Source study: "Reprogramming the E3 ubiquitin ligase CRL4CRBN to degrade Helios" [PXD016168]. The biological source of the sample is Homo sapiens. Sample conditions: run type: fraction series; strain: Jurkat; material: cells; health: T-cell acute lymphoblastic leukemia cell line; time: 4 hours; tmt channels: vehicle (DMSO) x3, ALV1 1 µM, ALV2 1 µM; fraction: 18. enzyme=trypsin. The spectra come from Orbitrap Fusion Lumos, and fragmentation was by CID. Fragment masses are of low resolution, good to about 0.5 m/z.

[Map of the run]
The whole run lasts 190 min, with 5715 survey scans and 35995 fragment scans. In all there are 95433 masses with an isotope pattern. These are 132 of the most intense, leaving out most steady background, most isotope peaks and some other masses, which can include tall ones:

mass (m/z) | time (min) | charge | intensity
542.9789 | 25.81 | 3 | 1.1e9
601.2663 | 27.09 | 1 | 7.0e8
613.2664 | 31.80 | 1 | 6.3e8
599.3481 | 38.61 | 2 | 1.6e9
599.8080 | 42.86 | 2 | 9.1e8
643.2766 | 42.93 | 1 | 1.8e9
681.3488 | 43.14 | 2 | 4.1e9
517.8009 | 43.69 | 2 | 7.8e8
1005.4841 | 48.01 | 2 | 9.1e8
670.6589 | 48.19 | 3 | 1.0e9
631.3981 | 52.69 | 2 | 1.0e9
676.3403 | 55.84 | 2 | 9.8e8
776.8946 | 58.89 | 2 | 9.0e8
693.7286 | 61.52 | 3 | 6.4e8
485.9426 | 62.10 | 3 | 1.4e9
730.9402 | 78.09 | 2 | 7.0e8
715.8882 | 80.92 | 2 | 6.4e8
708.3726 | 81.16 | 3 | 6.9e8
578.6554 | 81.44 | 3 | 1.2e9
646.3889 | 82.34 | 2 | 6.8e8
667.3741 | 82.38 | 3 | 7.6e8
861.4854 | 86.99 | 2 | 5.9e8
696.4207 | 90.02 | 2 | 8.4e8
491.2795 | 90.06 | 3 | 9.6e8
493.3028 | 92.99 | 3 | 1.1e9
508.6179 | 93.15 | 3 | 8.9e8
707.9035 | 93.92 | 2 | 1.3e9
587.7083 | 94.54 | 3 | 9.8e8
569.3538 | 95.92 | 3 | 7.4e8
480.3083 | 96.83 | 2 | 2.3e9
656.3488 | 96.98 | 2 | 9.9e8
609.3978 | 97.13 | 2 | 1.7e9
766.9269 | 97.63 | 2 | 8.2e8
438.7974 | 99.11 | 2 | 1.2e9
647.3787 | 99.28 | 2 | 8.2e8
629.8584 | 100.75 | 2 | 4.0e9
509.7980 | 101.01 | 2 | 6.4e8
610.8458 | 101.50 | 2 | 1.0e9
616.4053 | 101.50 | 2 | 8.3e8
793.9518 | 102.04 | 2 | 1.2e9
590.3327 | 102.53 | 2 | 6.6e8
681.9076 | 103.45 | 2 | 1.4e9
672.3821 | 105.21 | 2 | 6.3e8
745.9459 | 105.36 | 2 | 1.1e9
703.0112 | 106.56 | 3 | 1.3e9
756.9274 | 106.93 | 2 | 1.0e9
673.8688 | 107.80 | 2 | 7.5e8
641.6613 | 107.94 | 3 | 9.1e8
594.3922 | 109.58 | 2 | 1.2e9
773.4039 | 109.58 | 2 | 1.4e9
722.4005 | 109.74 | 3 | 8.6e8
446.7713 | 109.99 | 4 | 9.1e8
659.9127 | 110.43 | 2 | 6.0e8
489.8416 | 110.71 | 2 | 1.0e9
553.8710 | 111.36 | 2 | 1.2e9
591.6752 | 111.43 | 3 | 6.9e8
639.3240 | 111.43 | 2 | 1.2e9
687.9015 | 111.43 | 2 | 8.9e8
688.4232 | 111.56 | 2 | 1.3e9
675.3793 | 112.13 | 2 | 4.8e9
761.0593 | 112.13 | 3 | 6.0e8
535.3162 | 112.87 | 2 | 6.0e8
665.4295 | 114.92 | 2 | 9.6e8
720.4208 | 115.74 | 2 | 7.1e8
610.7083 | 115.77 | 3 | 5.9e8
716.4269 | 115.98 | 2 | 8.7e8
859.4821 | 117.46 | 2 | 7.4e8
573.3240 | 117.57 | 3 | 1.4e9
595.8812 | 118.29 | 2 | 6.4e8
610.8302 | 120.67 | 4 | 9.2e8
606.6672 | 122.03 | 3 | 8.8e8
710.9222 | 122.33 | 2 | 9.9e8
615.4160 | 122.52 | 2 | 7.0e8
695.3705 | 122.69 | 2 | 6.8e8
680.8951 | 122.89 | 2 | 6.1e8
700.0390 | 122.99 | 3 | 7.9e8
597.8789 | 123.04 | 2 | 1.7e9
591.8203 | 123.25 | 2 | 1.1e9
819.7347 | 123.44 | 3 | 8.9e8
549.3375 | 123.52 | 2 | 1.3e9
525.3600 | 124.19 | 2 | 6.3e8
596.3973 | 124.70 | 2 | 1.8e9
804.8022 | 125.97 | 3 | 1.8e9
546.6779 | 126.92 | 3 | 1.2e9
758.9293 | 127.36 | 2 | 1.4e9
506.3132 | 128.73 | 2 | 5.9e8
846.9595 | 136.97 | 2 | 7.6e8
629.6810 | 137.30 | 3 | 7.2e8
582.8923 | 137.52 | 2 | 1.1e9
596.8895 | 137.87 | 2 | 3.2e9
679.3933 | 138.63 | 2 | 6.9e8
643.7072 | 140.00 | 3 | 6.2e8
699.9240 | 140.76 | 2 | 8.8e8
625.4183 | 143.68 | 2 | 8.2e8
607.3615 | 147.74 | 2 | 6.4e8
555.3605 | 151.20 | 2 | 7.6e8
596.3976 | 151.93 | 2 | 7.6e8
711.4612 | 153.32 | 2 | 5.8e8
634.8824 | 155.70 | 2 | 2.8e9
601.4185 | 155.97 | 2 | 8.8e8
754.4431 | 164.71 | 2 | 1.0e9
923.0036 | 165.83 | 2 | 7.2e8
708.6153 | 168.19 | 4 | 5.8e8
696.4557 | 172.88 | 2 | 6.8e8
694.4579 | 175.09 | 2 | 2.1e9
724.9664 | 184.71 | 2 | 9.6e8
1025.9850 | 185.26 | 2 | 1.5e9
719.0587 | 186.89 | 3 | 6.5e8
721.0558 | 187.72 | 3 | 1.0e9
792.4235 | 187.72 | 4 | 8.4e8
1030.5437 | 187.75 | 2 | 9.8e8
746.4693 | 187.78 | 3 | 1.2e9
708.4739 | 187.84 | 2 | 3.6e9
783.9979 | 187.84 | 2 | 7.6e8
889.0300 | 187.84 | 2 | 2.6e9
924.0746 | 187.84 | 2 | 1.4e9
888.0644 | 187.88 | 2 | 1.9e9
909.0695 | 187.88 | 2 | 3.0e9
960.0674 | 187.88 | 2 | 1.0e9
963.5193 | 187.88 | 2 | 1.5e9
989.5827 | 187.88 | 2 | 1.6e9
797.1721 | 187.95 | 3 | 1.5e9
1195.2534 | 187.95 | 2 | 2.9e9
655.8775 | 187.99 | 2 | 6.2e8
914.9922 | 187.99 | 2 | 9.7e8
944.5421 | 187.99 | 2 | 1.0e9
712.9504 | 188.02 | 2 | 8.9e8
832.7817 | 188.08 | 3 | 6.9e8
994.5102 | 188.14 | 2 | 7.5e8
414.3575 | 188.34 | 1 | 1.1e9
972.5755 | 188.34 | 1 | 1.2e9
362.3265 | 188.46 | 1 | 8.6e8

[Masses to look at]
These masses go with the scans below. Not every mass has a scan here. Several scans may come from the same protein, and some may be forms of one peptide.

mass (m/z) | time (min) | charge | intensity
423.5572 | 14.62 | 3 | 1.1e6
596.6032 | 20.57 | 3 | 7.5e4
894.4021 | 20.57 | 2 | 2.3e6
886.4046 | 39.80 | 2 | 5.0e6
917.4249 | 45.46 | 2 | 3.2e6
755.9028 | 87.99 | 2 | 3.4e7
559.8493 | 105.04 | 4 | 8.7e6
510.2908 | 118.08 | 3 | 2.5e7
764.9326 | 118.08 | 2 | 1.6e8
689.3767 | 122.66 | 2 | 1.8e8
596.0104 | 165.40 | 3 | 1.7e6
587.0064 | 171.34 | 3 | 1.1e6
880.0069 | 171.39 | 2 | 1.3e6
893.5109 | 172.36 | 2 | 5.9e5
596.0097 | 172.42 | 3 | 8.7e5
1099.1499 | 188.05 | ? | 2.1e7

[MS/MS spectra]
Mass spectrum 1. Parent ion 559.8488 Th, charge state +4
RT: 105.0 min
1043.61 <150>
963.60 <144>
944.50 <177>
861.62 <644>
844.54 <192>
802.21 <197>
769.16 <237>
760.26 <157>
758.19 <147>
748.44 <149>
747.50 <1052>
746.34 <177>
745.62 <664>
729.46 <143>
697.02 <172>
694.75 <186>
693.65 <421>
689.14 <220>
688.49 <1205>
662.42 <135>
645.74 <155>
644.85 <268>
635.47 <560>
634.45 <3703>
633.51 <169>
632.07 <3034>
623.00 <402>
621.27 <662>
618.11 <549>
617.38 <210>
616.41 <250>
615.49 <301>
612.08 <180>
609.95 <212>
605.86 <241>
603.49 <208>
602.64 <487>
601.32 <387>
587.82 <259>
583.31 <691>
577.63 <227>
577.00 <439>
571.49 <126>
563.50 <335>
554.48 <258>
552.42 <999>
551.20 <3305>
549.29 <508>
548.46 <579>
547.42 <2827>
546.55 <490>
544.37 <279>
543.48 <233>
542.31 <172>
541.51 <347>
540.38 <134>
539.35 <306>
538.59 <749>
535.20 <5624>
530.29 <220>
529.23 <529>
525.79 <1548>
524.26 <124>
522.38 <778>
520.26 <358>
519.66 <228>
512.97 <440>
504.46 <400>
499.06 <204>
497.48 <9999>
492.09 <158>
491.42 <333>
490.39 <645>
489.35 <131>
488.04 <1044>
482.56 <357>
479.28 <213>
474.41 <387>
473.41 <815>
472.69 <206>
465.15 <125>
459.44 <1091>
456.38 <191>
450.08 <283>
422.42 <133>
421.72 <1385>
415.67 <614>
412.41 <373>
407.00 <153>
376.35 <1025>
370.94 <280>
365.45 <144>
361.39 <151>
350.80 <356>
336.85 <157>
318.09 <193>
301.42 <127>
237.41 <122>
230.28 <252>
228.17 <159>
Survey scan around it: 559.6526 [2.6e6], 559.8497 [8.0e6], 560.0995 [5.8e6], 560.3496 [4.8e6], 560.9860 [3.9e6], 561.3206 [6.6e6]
Candidates, best first:
#1 (tmt)-K(tmt)LPNLTHLNLSGNK(tmt) (99%)
Protein: Acidic leucine-rich nuclear phosphoprotein 32 family member B (ANP32B, Q92688)
Explained peaks:
ion	m/z
y1	376.35
b7+++	421.72
b8+++	459.44
y2-NH3	473.41
y7++	488.04
y2	490.39
b9+++	497.48
b10+++	535.20
y3	547.42
y3 M+1	548.46
b7++	632.07
y4	634.45
y4 M+1	635.47
b8++	688.49
b9++	745.62
y5	747.50
y5 M+1	748.44
y12++	769.16
y6	861.62

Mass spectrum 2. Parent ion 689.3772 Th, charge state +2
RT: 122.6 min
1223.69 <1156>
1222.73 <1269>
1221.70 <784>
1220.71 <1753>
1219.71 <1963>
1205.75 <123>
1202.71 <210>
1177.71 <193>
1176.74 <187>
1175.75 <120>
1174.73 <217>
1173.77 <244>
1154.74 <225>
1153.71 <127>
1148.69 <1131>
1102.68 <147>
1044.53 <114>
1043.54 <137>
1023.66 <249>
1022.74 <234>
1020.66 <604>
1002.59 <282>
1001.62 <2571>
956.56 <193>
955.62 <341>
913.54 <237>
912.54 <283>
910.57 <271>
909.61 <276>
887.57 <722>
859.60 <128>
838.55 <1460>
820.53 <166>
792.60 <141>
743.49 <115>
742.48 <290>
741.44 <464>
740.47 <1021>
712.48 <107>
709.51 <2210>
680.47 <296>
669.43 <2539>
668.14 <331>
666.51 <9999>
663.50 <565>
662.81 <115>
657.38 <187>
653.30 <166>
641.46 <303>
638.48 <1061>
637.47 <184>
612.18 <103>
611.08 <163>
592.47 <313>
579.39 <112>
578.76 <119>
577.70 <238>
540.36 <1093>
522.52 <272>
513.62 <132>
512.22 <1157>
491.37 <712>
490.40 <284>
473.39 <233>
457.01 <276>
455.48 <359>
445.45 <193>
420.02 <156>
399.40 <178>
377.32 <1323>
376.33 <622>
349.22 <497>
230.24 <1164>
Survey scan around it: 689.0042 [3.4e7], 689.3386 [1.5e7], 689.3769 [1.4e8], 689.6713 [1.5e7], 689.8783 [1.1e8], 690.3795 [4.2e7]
Candidates, best first:
#1 (tmt)-FYEAFS(fo)K(tmt) (90%)
Protein: Heat shock protein HSP 90-beta (HSP90AB1, P08238)
Explained peaks:
ion	m/z
y1	376.33
b1	377.32
y2-H2O	473.39
y2	491.37
b2	540.36
y3	638.48
a3	641.46
b3	669.43
parent-H2O++	680.47
y4	709.51
b4	740.47
b4 M+1	741.44
y5	838.55
b5	887.57
y6	1001.62
b6	1002.59

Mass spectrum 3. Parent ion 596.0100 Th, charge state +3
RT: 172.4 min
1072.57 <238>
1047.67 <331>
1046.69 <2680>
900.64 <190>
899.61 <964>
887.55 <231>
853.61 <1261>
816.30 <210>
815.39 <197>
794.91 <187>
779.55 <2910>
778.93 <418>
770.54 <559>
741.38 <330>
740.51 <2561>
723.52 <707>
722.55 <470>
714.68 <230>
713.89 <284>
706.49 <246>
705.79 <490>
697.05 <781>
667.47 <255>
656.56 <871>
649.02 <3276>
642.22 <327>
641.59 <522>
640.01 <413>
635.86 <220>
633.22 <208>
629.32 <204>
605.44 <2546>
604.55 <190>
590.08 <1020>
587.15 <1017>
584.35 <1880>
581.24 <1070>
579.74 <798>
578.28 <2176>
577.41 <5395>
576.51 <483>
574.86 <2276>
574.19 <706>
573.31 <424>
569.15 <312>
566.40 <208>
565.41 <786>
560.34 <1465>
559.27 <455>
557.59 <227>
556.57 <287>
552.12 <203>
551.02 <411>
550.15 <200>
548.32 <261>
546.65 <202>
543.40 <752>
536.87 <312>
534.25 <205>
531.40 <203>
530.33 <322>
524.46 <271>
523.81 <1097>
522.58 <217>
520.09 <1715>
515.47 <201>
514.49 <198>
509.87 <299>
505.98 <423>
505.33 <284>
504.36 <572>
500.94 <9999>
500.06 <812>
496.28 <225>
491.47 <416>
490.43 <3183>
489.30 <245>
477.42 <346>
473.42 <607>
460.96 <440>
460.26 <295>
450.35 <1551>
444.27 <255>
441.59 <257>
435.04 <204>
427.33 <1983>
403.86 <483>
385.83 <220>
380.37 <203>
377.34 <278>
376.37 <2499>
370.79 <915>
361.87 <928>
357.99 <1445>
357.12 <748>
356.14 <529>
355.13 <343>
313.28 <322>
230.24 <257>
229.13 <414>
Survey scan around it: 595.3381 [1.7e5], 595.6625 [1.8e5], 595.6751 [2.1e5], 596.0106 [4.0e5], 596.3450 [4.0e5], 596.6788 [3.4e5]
Candidates, best first:
#1 (tmt)-SLIINT(fo)FYSNK(tmt) (90%)
Protein: Heat shock protein HSP 90-beta (HSP90AB1, P08238) (or a close relative)
Explained peaks:
ion	m/z
y4++	370.79
y1	376.37
y1 M+1	377.34
b6++	450.35
y2-NH3	473.42
y2	490.43
y2 M+1	491.47
y6-H2O++	500.06
b7++	523.81
b3	543.40
y3-NH3	560.34
y3	577.41
y3 M+1	578.28
parent-H2O+++	590.08
b8++	605.44
b9++	649.02
b4	656.56
y4	740.51
y4 M+1	741.38
b5	770.54
y5	887.55
b6	899.61
b6 M+1	900.64
b7	1046.69
b7 M+1	1047.67

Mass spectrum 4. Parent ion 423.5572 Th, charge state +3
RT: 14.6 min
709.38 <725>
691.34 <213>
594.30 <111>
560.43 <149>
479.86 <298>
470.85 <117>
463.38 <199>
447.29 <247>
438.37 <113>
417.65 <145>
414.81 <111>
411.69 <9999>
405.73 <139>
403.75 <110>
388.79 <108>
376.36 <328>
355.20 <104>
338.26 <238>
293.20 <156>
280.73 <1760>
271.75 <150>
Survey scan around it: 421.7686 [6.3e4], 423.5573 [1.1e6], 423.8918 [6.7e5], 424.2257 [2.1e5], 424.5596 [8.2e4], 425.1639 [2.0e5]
Candidates, best first:
#1 YESLTDPSK(tmt) (99%)
Protein: Heat shock protein HSP 90-beta (HSP90AB1, P08238) (or a close relative)
Explained peaks:
ion	m/z
y3++	280.73
y4++	338.26
y1	376.36
b8++	447.29
y7-H2O++	479.86
b5	594.30
b6-H2O	691.34
b6	709.38

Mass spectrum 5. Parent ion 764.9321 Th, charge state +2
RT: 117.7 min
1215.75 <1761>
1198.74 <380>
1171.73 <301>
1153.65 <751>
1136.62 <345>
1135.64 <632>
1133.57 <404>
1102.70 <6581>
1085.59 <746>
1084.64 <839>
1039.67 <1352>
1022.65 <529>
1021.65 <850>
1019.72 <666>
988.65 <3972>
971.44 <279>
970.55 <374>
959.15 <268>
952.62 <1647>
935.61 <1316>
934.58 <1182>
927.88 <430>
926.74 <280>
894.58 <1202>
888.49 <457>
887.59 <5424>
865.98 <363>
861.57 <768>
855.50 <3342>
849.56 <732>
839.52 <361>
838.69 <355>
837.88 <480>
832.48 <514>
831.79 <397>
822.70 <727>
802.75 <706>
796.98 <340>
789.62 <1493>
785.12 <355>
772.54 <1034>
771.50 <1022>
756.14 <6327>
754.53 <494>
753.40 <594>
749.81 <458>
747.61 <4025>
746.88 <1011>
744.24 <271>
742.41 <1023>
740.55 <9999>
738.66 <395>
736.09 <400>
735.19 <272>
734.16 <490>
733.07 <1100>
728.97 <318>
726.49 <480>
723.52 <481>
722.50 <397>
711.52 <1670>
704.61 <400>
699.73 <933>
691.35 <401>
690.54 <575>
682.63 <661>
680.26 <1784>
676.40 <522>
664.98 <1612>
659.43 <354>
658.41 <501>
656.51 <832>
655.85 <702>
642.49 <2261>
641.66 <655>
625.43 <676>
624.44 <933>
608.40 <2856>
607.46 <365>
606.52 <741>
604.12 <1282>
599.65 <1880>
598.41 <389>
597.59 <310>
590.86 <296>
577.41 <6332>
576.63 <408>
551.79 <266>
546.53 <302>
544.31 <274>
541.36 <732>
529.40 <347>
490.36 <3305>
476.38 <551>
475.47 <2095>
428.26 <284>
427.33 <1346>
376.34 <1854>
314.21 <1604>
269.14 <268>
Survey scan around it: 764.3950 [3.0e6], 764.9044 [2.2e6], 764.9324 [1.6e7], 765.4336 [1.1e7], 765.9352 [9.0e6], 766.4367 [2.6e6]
Relative to scan 3, the neutral mass is about 257.16 Da lighter. The peaks in common include that scan's y1, y2, y3, y4 and y5. Shifted by that mass: that scan's b6 to 642.49, b7 to 789.62.
Candidates, best first:
#1 SLIINTFYSNK(tmt) (99%)
Protein: Heat shock protein HSP 90-beta (HSP90AB1, P08238) (or a close relative)
Explained peaks:
ion	m/z
b3	314.21
y1	376.34
b4	427.33
b4 M+1	428.26
y2	490.36
b5	541.36
y3	577.41
y8-H2O++	599.65
y8++	608.40
b6-H2O	624.44
b6	642.49
y9++	664.98
y4-H2O	722.50
y4-NH3	723.52
y4	740.55
parent-H2O++	756.14
b7-H2O	771.50
b7-NH3	772.54
b7	789.62
y5	887.59
y5 M+1	888.49
b8-H2O	934.58
b8-NH3	935.61
b8	952.62
y6-H2O	970.55
y6-H2O M+1	971.44
y6	988.65
b9-H2O	1021.65
b9	1039.67
y7-H2O	1084.64
y7	1102.70
b10-H2O	1135.64
b10	1153.65
y8-NH3	1198.74
y8	1215.75

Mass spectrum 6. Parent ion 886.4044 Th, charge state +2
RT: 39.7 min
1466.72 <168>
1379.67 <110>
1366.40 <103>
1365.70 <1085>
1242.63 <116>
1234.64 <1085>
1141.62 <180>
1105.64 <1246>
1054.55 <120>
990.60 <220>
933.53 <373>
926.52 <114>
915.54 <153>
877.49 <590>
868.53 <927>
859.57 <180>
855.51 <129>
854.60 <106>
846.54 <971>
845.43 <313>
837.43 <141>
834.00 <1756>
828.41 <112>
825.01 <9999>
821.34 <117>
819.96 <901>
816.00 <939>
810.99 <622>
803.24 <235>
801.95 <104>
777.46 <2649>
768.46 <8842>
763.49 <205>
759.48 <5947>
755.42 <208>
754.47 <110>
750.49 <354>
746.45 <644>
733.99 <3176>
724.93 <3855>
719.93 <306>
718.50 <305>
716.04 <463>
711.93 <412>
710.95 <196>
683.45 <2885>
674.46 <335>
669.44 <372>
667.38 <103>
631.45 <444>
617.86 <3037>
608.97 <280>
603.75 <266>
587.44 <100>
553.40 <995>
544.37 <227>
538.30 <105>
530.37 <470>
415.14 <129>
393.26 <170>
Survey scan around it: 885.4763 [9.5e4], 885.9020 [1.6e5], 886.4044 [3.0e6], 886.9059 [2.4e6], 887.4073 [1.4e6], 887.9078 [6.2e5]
Candidates, best first:
#1 (tmt)-YHTSQSGDEMTSLS (99%)
Protein: Heat shock protein HSP 90-beta (HSP90AB1, P08238)
Explained peaks:
ion	m/z
b2	530.37
y5	538.30
b8++	553.40
b9++	617.86
b3	631.45
y6	667.38
b10++	683.45
b4	718.50
b11-H2O++	724.93
b11++	733.99
b12-H2O++	768.46
b12++	777.46
b13-H2O++	825.01
b13++	834.00
b5	846.54
parent-H2O++	877.49
b6-H2O	915.54
b6	933.53
b7	990.60
b8	1105.64
b9	1234.64
b10	1365.70
b11	1466.72

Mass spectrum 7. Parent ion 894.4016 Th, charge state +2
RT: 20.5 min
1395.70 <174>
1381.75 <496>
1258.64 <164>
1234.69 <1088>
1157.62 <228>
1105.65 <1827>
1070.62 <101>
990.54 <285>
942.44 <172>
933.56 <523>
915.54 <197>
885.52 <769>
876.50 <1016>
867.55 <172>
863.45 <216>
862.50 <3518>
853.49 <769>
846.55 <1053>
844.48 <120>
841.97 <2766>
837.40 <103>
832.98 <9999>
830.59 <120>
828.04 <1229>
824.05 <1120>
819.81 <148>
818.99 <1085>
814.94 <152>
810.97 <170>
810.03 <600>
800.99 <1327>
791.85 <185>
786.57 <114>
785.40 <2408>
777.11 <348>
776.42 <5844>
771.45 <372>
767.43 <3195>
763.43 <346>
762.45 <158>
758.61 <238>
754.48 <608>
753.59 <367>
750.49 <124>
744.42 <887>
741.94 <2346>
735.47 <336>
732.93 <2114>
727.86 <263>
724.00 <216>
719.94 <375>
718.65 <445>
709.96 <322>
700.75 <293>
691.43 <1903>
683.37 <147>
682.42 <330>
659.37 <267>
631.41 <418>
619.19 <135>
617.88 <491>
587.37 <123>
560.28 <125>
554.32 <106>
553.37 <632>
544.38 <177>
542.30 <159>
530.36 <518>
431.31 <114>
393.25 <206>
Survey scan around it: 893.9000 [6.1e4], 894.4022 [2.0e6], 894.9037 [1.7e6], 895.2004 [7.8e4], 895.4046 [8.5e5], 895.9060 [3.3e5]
Relative to scan 6, this peptide measures about 15.99 Da heavier. Shared peaks include that scan's b3, b5, b6, b7, b8, b8++, b9 and b9++. Moved by the same mass, divided by the ion's charge: scan 6's b10 to 1381.75, b10++ to 691.43, b11++ to 741.94, b12++ to 785.40, b13++ to 841.97.
Candidates, best first:
#1 (tmt)-YHTSQSGDEM(ox)TSLS (99%)
Protein: Heat shock protein HSP 90-beta (HSP90AB1, P08238)
Explained peaks:
ion	m/z
b1	393.25
b2	530.36
b8++	553.37
b9++	617.88
b3	631.41
b10++	691.43
b11-H2O++	732.93
b11++	741.94
b12-H2O++	776.42
b12++	785.40
b13-H2O++	832.98
b13++	841.97
b5	846.55
parent-H2O++	885.52
b6	933.56
b7	990.54
b8	1105.65
y11	1157.62
b9	1234.69
b10	1381.75

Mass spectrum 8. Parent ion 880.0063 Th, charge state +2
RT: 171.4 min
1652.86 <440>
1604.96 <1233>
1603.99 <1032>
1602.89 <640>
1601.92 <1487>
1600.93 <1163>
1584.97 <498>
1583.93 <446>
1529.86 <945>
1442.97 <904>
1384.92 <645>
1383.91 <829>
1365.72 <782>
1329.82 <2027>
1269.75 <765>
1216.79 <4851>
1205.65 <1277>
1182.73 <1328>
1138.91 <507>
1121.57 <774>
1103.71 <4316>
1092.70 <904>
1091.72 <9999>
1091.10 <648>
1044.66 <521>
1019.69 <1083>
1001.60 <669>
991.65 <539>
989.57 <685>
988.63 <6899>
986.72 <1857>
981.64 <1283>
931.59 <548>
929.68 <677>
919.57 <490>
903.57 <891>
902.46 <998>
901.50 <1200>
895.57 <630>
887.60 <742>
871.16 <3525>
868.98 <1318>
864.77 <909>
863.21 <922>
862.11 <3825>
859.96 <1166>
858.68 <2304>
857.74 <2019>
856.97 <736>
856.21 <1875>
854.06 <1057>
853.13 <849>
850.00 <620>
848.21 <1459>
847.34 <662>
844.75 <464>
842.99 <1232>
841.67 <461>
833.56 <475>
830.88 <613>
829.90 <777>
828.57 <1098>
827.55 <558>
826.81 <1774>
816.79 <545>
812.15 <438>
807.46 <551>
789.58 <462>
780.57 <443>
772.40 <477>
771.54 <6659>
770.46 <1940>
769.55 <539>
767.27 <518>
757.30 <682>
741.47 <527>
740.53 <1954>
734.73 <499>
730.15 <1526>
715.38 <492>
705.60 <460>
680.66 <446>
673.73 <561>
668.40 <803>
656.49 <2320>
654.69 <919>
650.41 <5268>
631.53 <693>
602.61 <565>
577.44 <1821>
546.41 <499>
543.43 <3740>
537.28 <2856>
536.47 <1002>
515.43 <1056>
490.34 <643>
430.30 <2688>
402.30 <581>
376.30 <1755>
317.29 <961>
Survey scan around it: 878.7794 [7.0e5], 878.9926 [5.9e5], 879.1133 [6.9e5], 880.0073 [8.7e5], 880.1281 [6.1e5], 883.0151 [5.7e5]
Relative to scan 5, this peptide measures about 230.15 Da heavier. Recurring here: scan 5's y1, y2, y3, y4, y5 and y6. Moved by the same mass: that scan's b5 to 771.54, b7 to 1019.69, b8 to 1182.73, b9 to 1269.75, b10 to 1383.91.
Candidates, best first:
#1 (tmt)-SLIIN(deam)TFYSNK(tmt) (98%)
Protein: Heat shock protein HSP 90-beta (HSP90AB1, P08238) (or a close relative)
Explained peaks:
ion	m/z
b1	317.29
y1	376.30
a2	402.30
b2	430.30
y2	490.34
a3	515.43
b3	543.43
y3	577.44
b4	656.49
y4	740.53
y4 M+1	741.47
b5	771.54
b5 M+1	772.40
parent-H2O++	871.16
y5	887.60
y6	988.63
y6 M+1	989.57
a7	991.65
b7-H2O	1001.60
b7	1019.69
y7	1103.71
b8	1182.73
y8	1216.79
b9	1269.75
y9	1329.82
b10-H2O	1365.72
b10	1383.91
b10 M+1	1384.92
y10	1442.97

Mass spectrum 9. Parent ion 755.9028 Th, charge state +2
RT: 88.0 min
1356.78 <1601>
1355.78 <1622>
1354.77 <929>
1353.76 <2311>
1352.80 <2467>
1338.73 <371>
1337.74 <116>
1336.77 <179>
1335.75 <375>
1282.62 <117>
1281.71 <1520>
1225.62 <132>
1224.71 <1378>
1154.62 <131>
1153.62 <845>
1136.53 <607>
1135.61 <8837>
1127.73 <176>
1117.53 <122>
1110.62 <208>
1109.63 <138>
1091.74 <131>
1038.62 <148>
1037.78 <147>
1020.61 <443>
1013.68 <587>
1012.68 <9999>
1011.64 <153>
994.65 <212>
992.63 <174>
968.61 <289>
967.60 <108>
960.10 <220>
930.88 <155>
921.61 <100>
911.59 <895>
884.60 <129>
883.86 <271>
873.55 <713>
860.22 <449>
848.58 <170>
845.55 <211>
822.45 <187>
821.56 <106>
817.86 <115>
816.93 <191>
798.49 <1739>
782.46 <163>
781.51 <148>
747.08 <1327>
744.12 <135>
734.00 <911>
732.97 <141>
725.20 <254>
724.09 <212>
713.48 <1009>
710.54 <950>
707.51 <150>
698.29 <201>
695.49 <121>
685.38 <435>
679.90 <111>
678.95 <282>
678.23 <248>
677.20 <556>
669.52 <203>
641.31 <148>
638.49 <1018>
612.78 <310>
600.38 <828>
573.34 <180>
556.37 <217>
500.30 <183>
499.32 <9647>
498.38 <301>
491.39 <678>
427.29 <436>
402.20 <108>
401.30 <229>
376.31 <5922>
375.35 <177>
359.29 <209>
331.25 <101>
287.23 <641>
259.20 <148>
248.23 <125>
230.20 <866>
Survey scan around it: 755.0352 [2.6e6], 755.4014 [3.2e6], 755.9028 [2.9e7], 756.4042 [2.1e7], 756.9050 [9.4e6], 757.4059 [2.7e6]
Candidates, best first:
#1 (tmt)-GPDTLC(cam)FDK(tmt) (99%)
Protein: Conserved oligomeric Golgi complex subunit 2 (COG2, Q14746)
Explained peaks:
ion	m/z
b1	287.23
y1-NH3	359.29
y1	376.31
y2	491.39
b3	499.32
b3 M+1	500.30
b4	600.38
y3	638.49
b5	713.48
parent-H2O++	747.08
y4	798.49
a6	845.55
b6	873.55
y5	911.59
y6-H2O	994.65
y6	1012.68
y6 M+1	1013.68
b7	1020.61
y7-NH3	1110.62
b8	1135.61
b8 M+1	1136.53
y8	1224.71
y8 M+1	1225.62

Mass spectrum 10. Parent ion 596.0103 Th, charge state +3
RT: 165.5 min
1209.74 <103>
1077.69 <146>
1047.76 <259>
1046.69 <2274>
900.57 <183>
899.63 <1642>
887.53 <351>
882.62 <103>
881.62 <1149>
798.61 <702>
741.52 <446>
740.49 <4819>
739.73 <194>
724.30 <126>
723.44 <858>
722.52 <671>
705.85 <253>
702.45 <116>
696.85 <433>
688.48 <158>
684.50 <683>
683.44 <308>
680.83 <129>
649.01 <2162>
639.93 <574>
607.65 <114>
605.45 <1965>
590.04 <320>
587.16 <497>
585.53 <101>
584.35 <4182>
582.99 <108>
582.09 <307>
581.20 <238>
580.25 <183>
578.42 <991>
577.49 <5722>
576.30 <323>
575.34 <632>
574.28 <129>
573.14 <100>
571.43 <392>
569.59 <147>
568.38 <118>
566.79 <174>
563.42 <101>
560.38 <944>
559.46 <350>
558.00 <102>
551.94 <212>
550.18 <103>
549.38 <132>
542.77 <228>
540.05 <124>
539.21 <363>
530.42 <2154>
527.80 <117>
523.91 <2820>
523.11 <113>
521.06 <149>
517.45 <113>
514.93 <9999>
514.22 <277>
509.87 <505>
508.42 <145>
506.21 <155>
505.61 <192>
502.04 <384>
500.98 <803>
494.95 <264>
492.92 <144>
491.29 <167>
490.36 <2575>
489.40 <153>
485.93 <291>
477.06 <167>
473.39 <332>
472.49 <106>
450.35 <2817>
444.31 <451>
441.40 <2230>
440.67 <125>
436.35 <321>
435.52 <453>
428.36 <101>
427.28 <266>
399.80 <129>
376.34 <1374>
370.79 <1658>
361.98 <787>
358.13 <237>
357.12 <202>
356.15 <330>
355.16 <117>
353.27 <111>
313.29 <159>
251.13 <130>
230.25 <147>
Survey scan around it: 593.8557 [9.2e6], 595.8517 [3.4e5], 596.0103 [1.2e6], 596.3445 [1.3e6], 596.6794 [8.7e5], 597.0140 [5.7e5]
Same precursor as scan 3, but 7 min earlier. A modification may sit on another residue here, which would move the fragments between the two sites. Recurring here: scan 3's b8++, b9++, y1, y2, y3, y4, y4++ and y5.
Candidates, best first:
#1 (tmt)-S(fo)LIINTFYSNK(tmt) (85%)
Protein: Heat shock protein HSP 90-beta (HSP90AB1, P08238) (or a close relative)
Explained peaks:
ion	m/z
y4++	370.79
y1	376.34
b6-H2O++	441.40
y5++	444.31
b6++	450.35
y2-NH3	473.39
y6-H2O++	485.93
y2	490.36
y2 M+1	491.29
y6++	494.95
b7-H2O++	514.93
b7++	523.91
y7++	551.94
y3-H2O	559.46
y3-NH3	560.38
b3	571.43
y3	577.49
y3 M+1	578.42
b8++	605.45
b9-H2O++	639.93
b9++	649.01
b4	684.50
b10++	705.85
y4-H2O	722.52
y4-NH3	723.44
y4-NH3 M+1	724.30
y4	740.49
y4 M+1	741.52
b5	798.61
b6-H2O	881.62
b6-H2O M+1	882.62
y5	887.53
b6	899.63
b6 M+1	900.57
b7	1046.69
b7 M+1	1047.76

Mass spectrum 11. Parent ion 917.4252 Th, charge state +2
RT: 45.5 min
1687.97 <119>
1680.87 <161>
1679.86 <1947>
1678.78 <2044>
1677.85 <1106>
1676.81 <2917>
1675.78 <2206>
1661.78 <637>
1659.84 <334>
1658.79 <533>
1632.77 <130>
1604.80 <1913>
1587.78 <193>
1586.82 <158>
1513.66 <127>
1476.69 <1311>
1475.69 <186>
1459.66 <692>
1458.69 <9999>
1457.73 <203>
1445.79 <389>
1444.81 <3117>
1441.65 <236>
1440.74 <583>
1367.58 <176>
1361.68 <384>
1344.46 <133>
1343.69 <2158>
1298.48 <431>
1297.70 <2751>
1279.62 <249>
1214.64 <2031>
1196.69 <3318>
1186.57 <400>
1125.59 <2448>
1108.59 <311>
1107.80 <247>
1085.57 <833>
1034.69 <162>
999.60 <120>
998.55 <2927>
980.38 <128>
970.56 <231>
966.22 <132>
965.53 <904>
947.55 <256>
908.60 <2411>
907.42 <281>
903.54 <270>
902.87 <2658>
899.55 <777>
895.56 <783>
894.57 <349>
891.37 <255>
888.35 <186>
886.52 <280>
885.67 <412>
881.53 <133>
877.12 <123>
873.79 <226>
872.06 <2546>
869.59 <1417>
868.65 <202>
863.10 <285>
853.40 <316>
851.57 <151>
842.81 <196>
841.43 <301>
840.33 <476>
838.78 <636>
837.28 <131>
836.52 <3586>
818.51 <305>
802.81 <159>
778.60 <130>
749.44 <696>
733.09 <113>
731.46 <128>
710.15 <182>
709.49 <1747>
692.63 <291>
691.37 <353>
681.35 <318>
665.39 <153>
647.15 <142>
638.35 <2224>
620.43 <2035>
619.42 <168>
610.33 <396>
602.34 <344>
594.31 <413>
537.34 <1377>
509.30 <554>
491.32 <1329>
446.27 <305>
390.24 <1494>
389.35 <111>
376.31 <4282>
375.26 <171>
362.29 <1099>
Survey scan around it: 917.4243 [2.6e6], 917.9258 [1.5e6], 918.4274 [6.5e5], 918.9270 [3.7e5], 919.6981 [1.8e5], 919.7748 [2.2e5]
Candidates, best first:
#1 (tmt)-C(cam)FTAC(cam)ESEEDK(tmt) (99%)
Protein: Leukocyte receptor cluster member 8 (LENG8, Q96PV6)
Explained peaks:
ion	m/z
a1	362.29
y1	376.31
b1	390.24
y2	491.32
a2	509.30
b2	537.34
y3 or b3-H2O	620.43
b3	638.35
b4-H2O	691.37
b4	709.49
y4	749.44
y5-H2O	818.51
y5	836.52
b5	869.59
parent-H2O++	908.60
y6-H2O	947.55
y6	965.53
a6	970.56
b6	998.55
b6 M+1	999.60
b7	1085.57
y7-NH3	1108.59
y7	1125.59
a8	1186.57
y8	1196.69
b8	1214.64
y9-H2O	1279.62
y9	1297.70
b9	1343.69
b10-H2O	1440.74
b10-H2O M+1	1441.65
y10	1444.81
y10 M+1	1445.79
b10	1458.69
b10 M+1	1459.66

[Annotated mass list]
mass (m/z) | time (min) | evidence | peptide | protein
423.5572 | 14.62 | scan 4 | YESLTDPSK(tmt) | HSP90AB1 (or a close relative)
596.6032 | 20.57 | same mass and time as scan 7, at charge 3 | (tmt)-YHTSQSGDEM(ox)TSLS | HSP90AB1
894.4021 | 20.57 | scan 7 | (tmt)-YHTSQSGDEM(ox)TSLS | HSP90AB1
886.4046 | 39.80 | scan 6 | (tmt)-YHTSQSGDEMTSLS | HSP90AB1
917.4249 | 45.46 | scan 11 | (tmt)-C(cam)FTAC(cam)ESEEDK(tmt) | LENG8
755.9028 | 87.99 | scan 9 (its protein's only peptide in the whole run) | (tmt)-GPDTLC(cam)FDK(tmt) | COG2 (rests on one peptide)
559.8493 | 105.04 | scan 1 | (tmt)-K(tmt)LPNLTHLNLSGNK(tmt) | ANP32B
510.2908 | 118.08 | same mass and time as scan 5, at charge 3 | SLIINTFYSNK(tmt) | HSP90AB1 (or a close relative)
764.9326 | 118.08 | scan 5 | SLIINTFYSNK(tmt) | HSP90AB1 (or a close relative)
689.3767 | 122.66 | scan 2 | (tmt)-FYEAFS(fo)K(tmt) | HSP90AB1
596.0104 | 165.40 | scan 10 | (tmt)-S(fo)LIINTFYSNK(tmt) | HSP90AB1 (or a close relative)
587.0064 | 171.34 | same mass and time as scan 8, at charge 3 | (tmt)-SLIIN(deam)TFYSNK(tmt) | HSP90AB1 (or a close relative)
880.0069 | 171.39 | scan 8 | (tmt)-SLIIN(deam)TFYSNK(tmt) | HSP90AB1 (or a close relative)
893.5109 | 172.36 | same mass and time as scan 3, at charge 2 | (tmt)-SLIINT(fo)FYSNK(tmt) | HSP90AB1 (or a close relative)
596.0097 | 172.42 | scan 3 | (tmt)-SLIINT(fo)FYSNK(tmt) | HSP90AB1 (or a close relative)
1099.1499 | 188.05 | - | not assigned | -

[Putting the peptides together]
- Scans 2, 3, 4, 5, 6, 7, 8 and 10: 4 peptides of Heat shock protein HSP 90-beta (HSP90AB1, P08238). These scans cover residues 26-36, 56-64, 429-435 and 457-470 of its 724 residues. 2 of the peptides could also come from a close relative.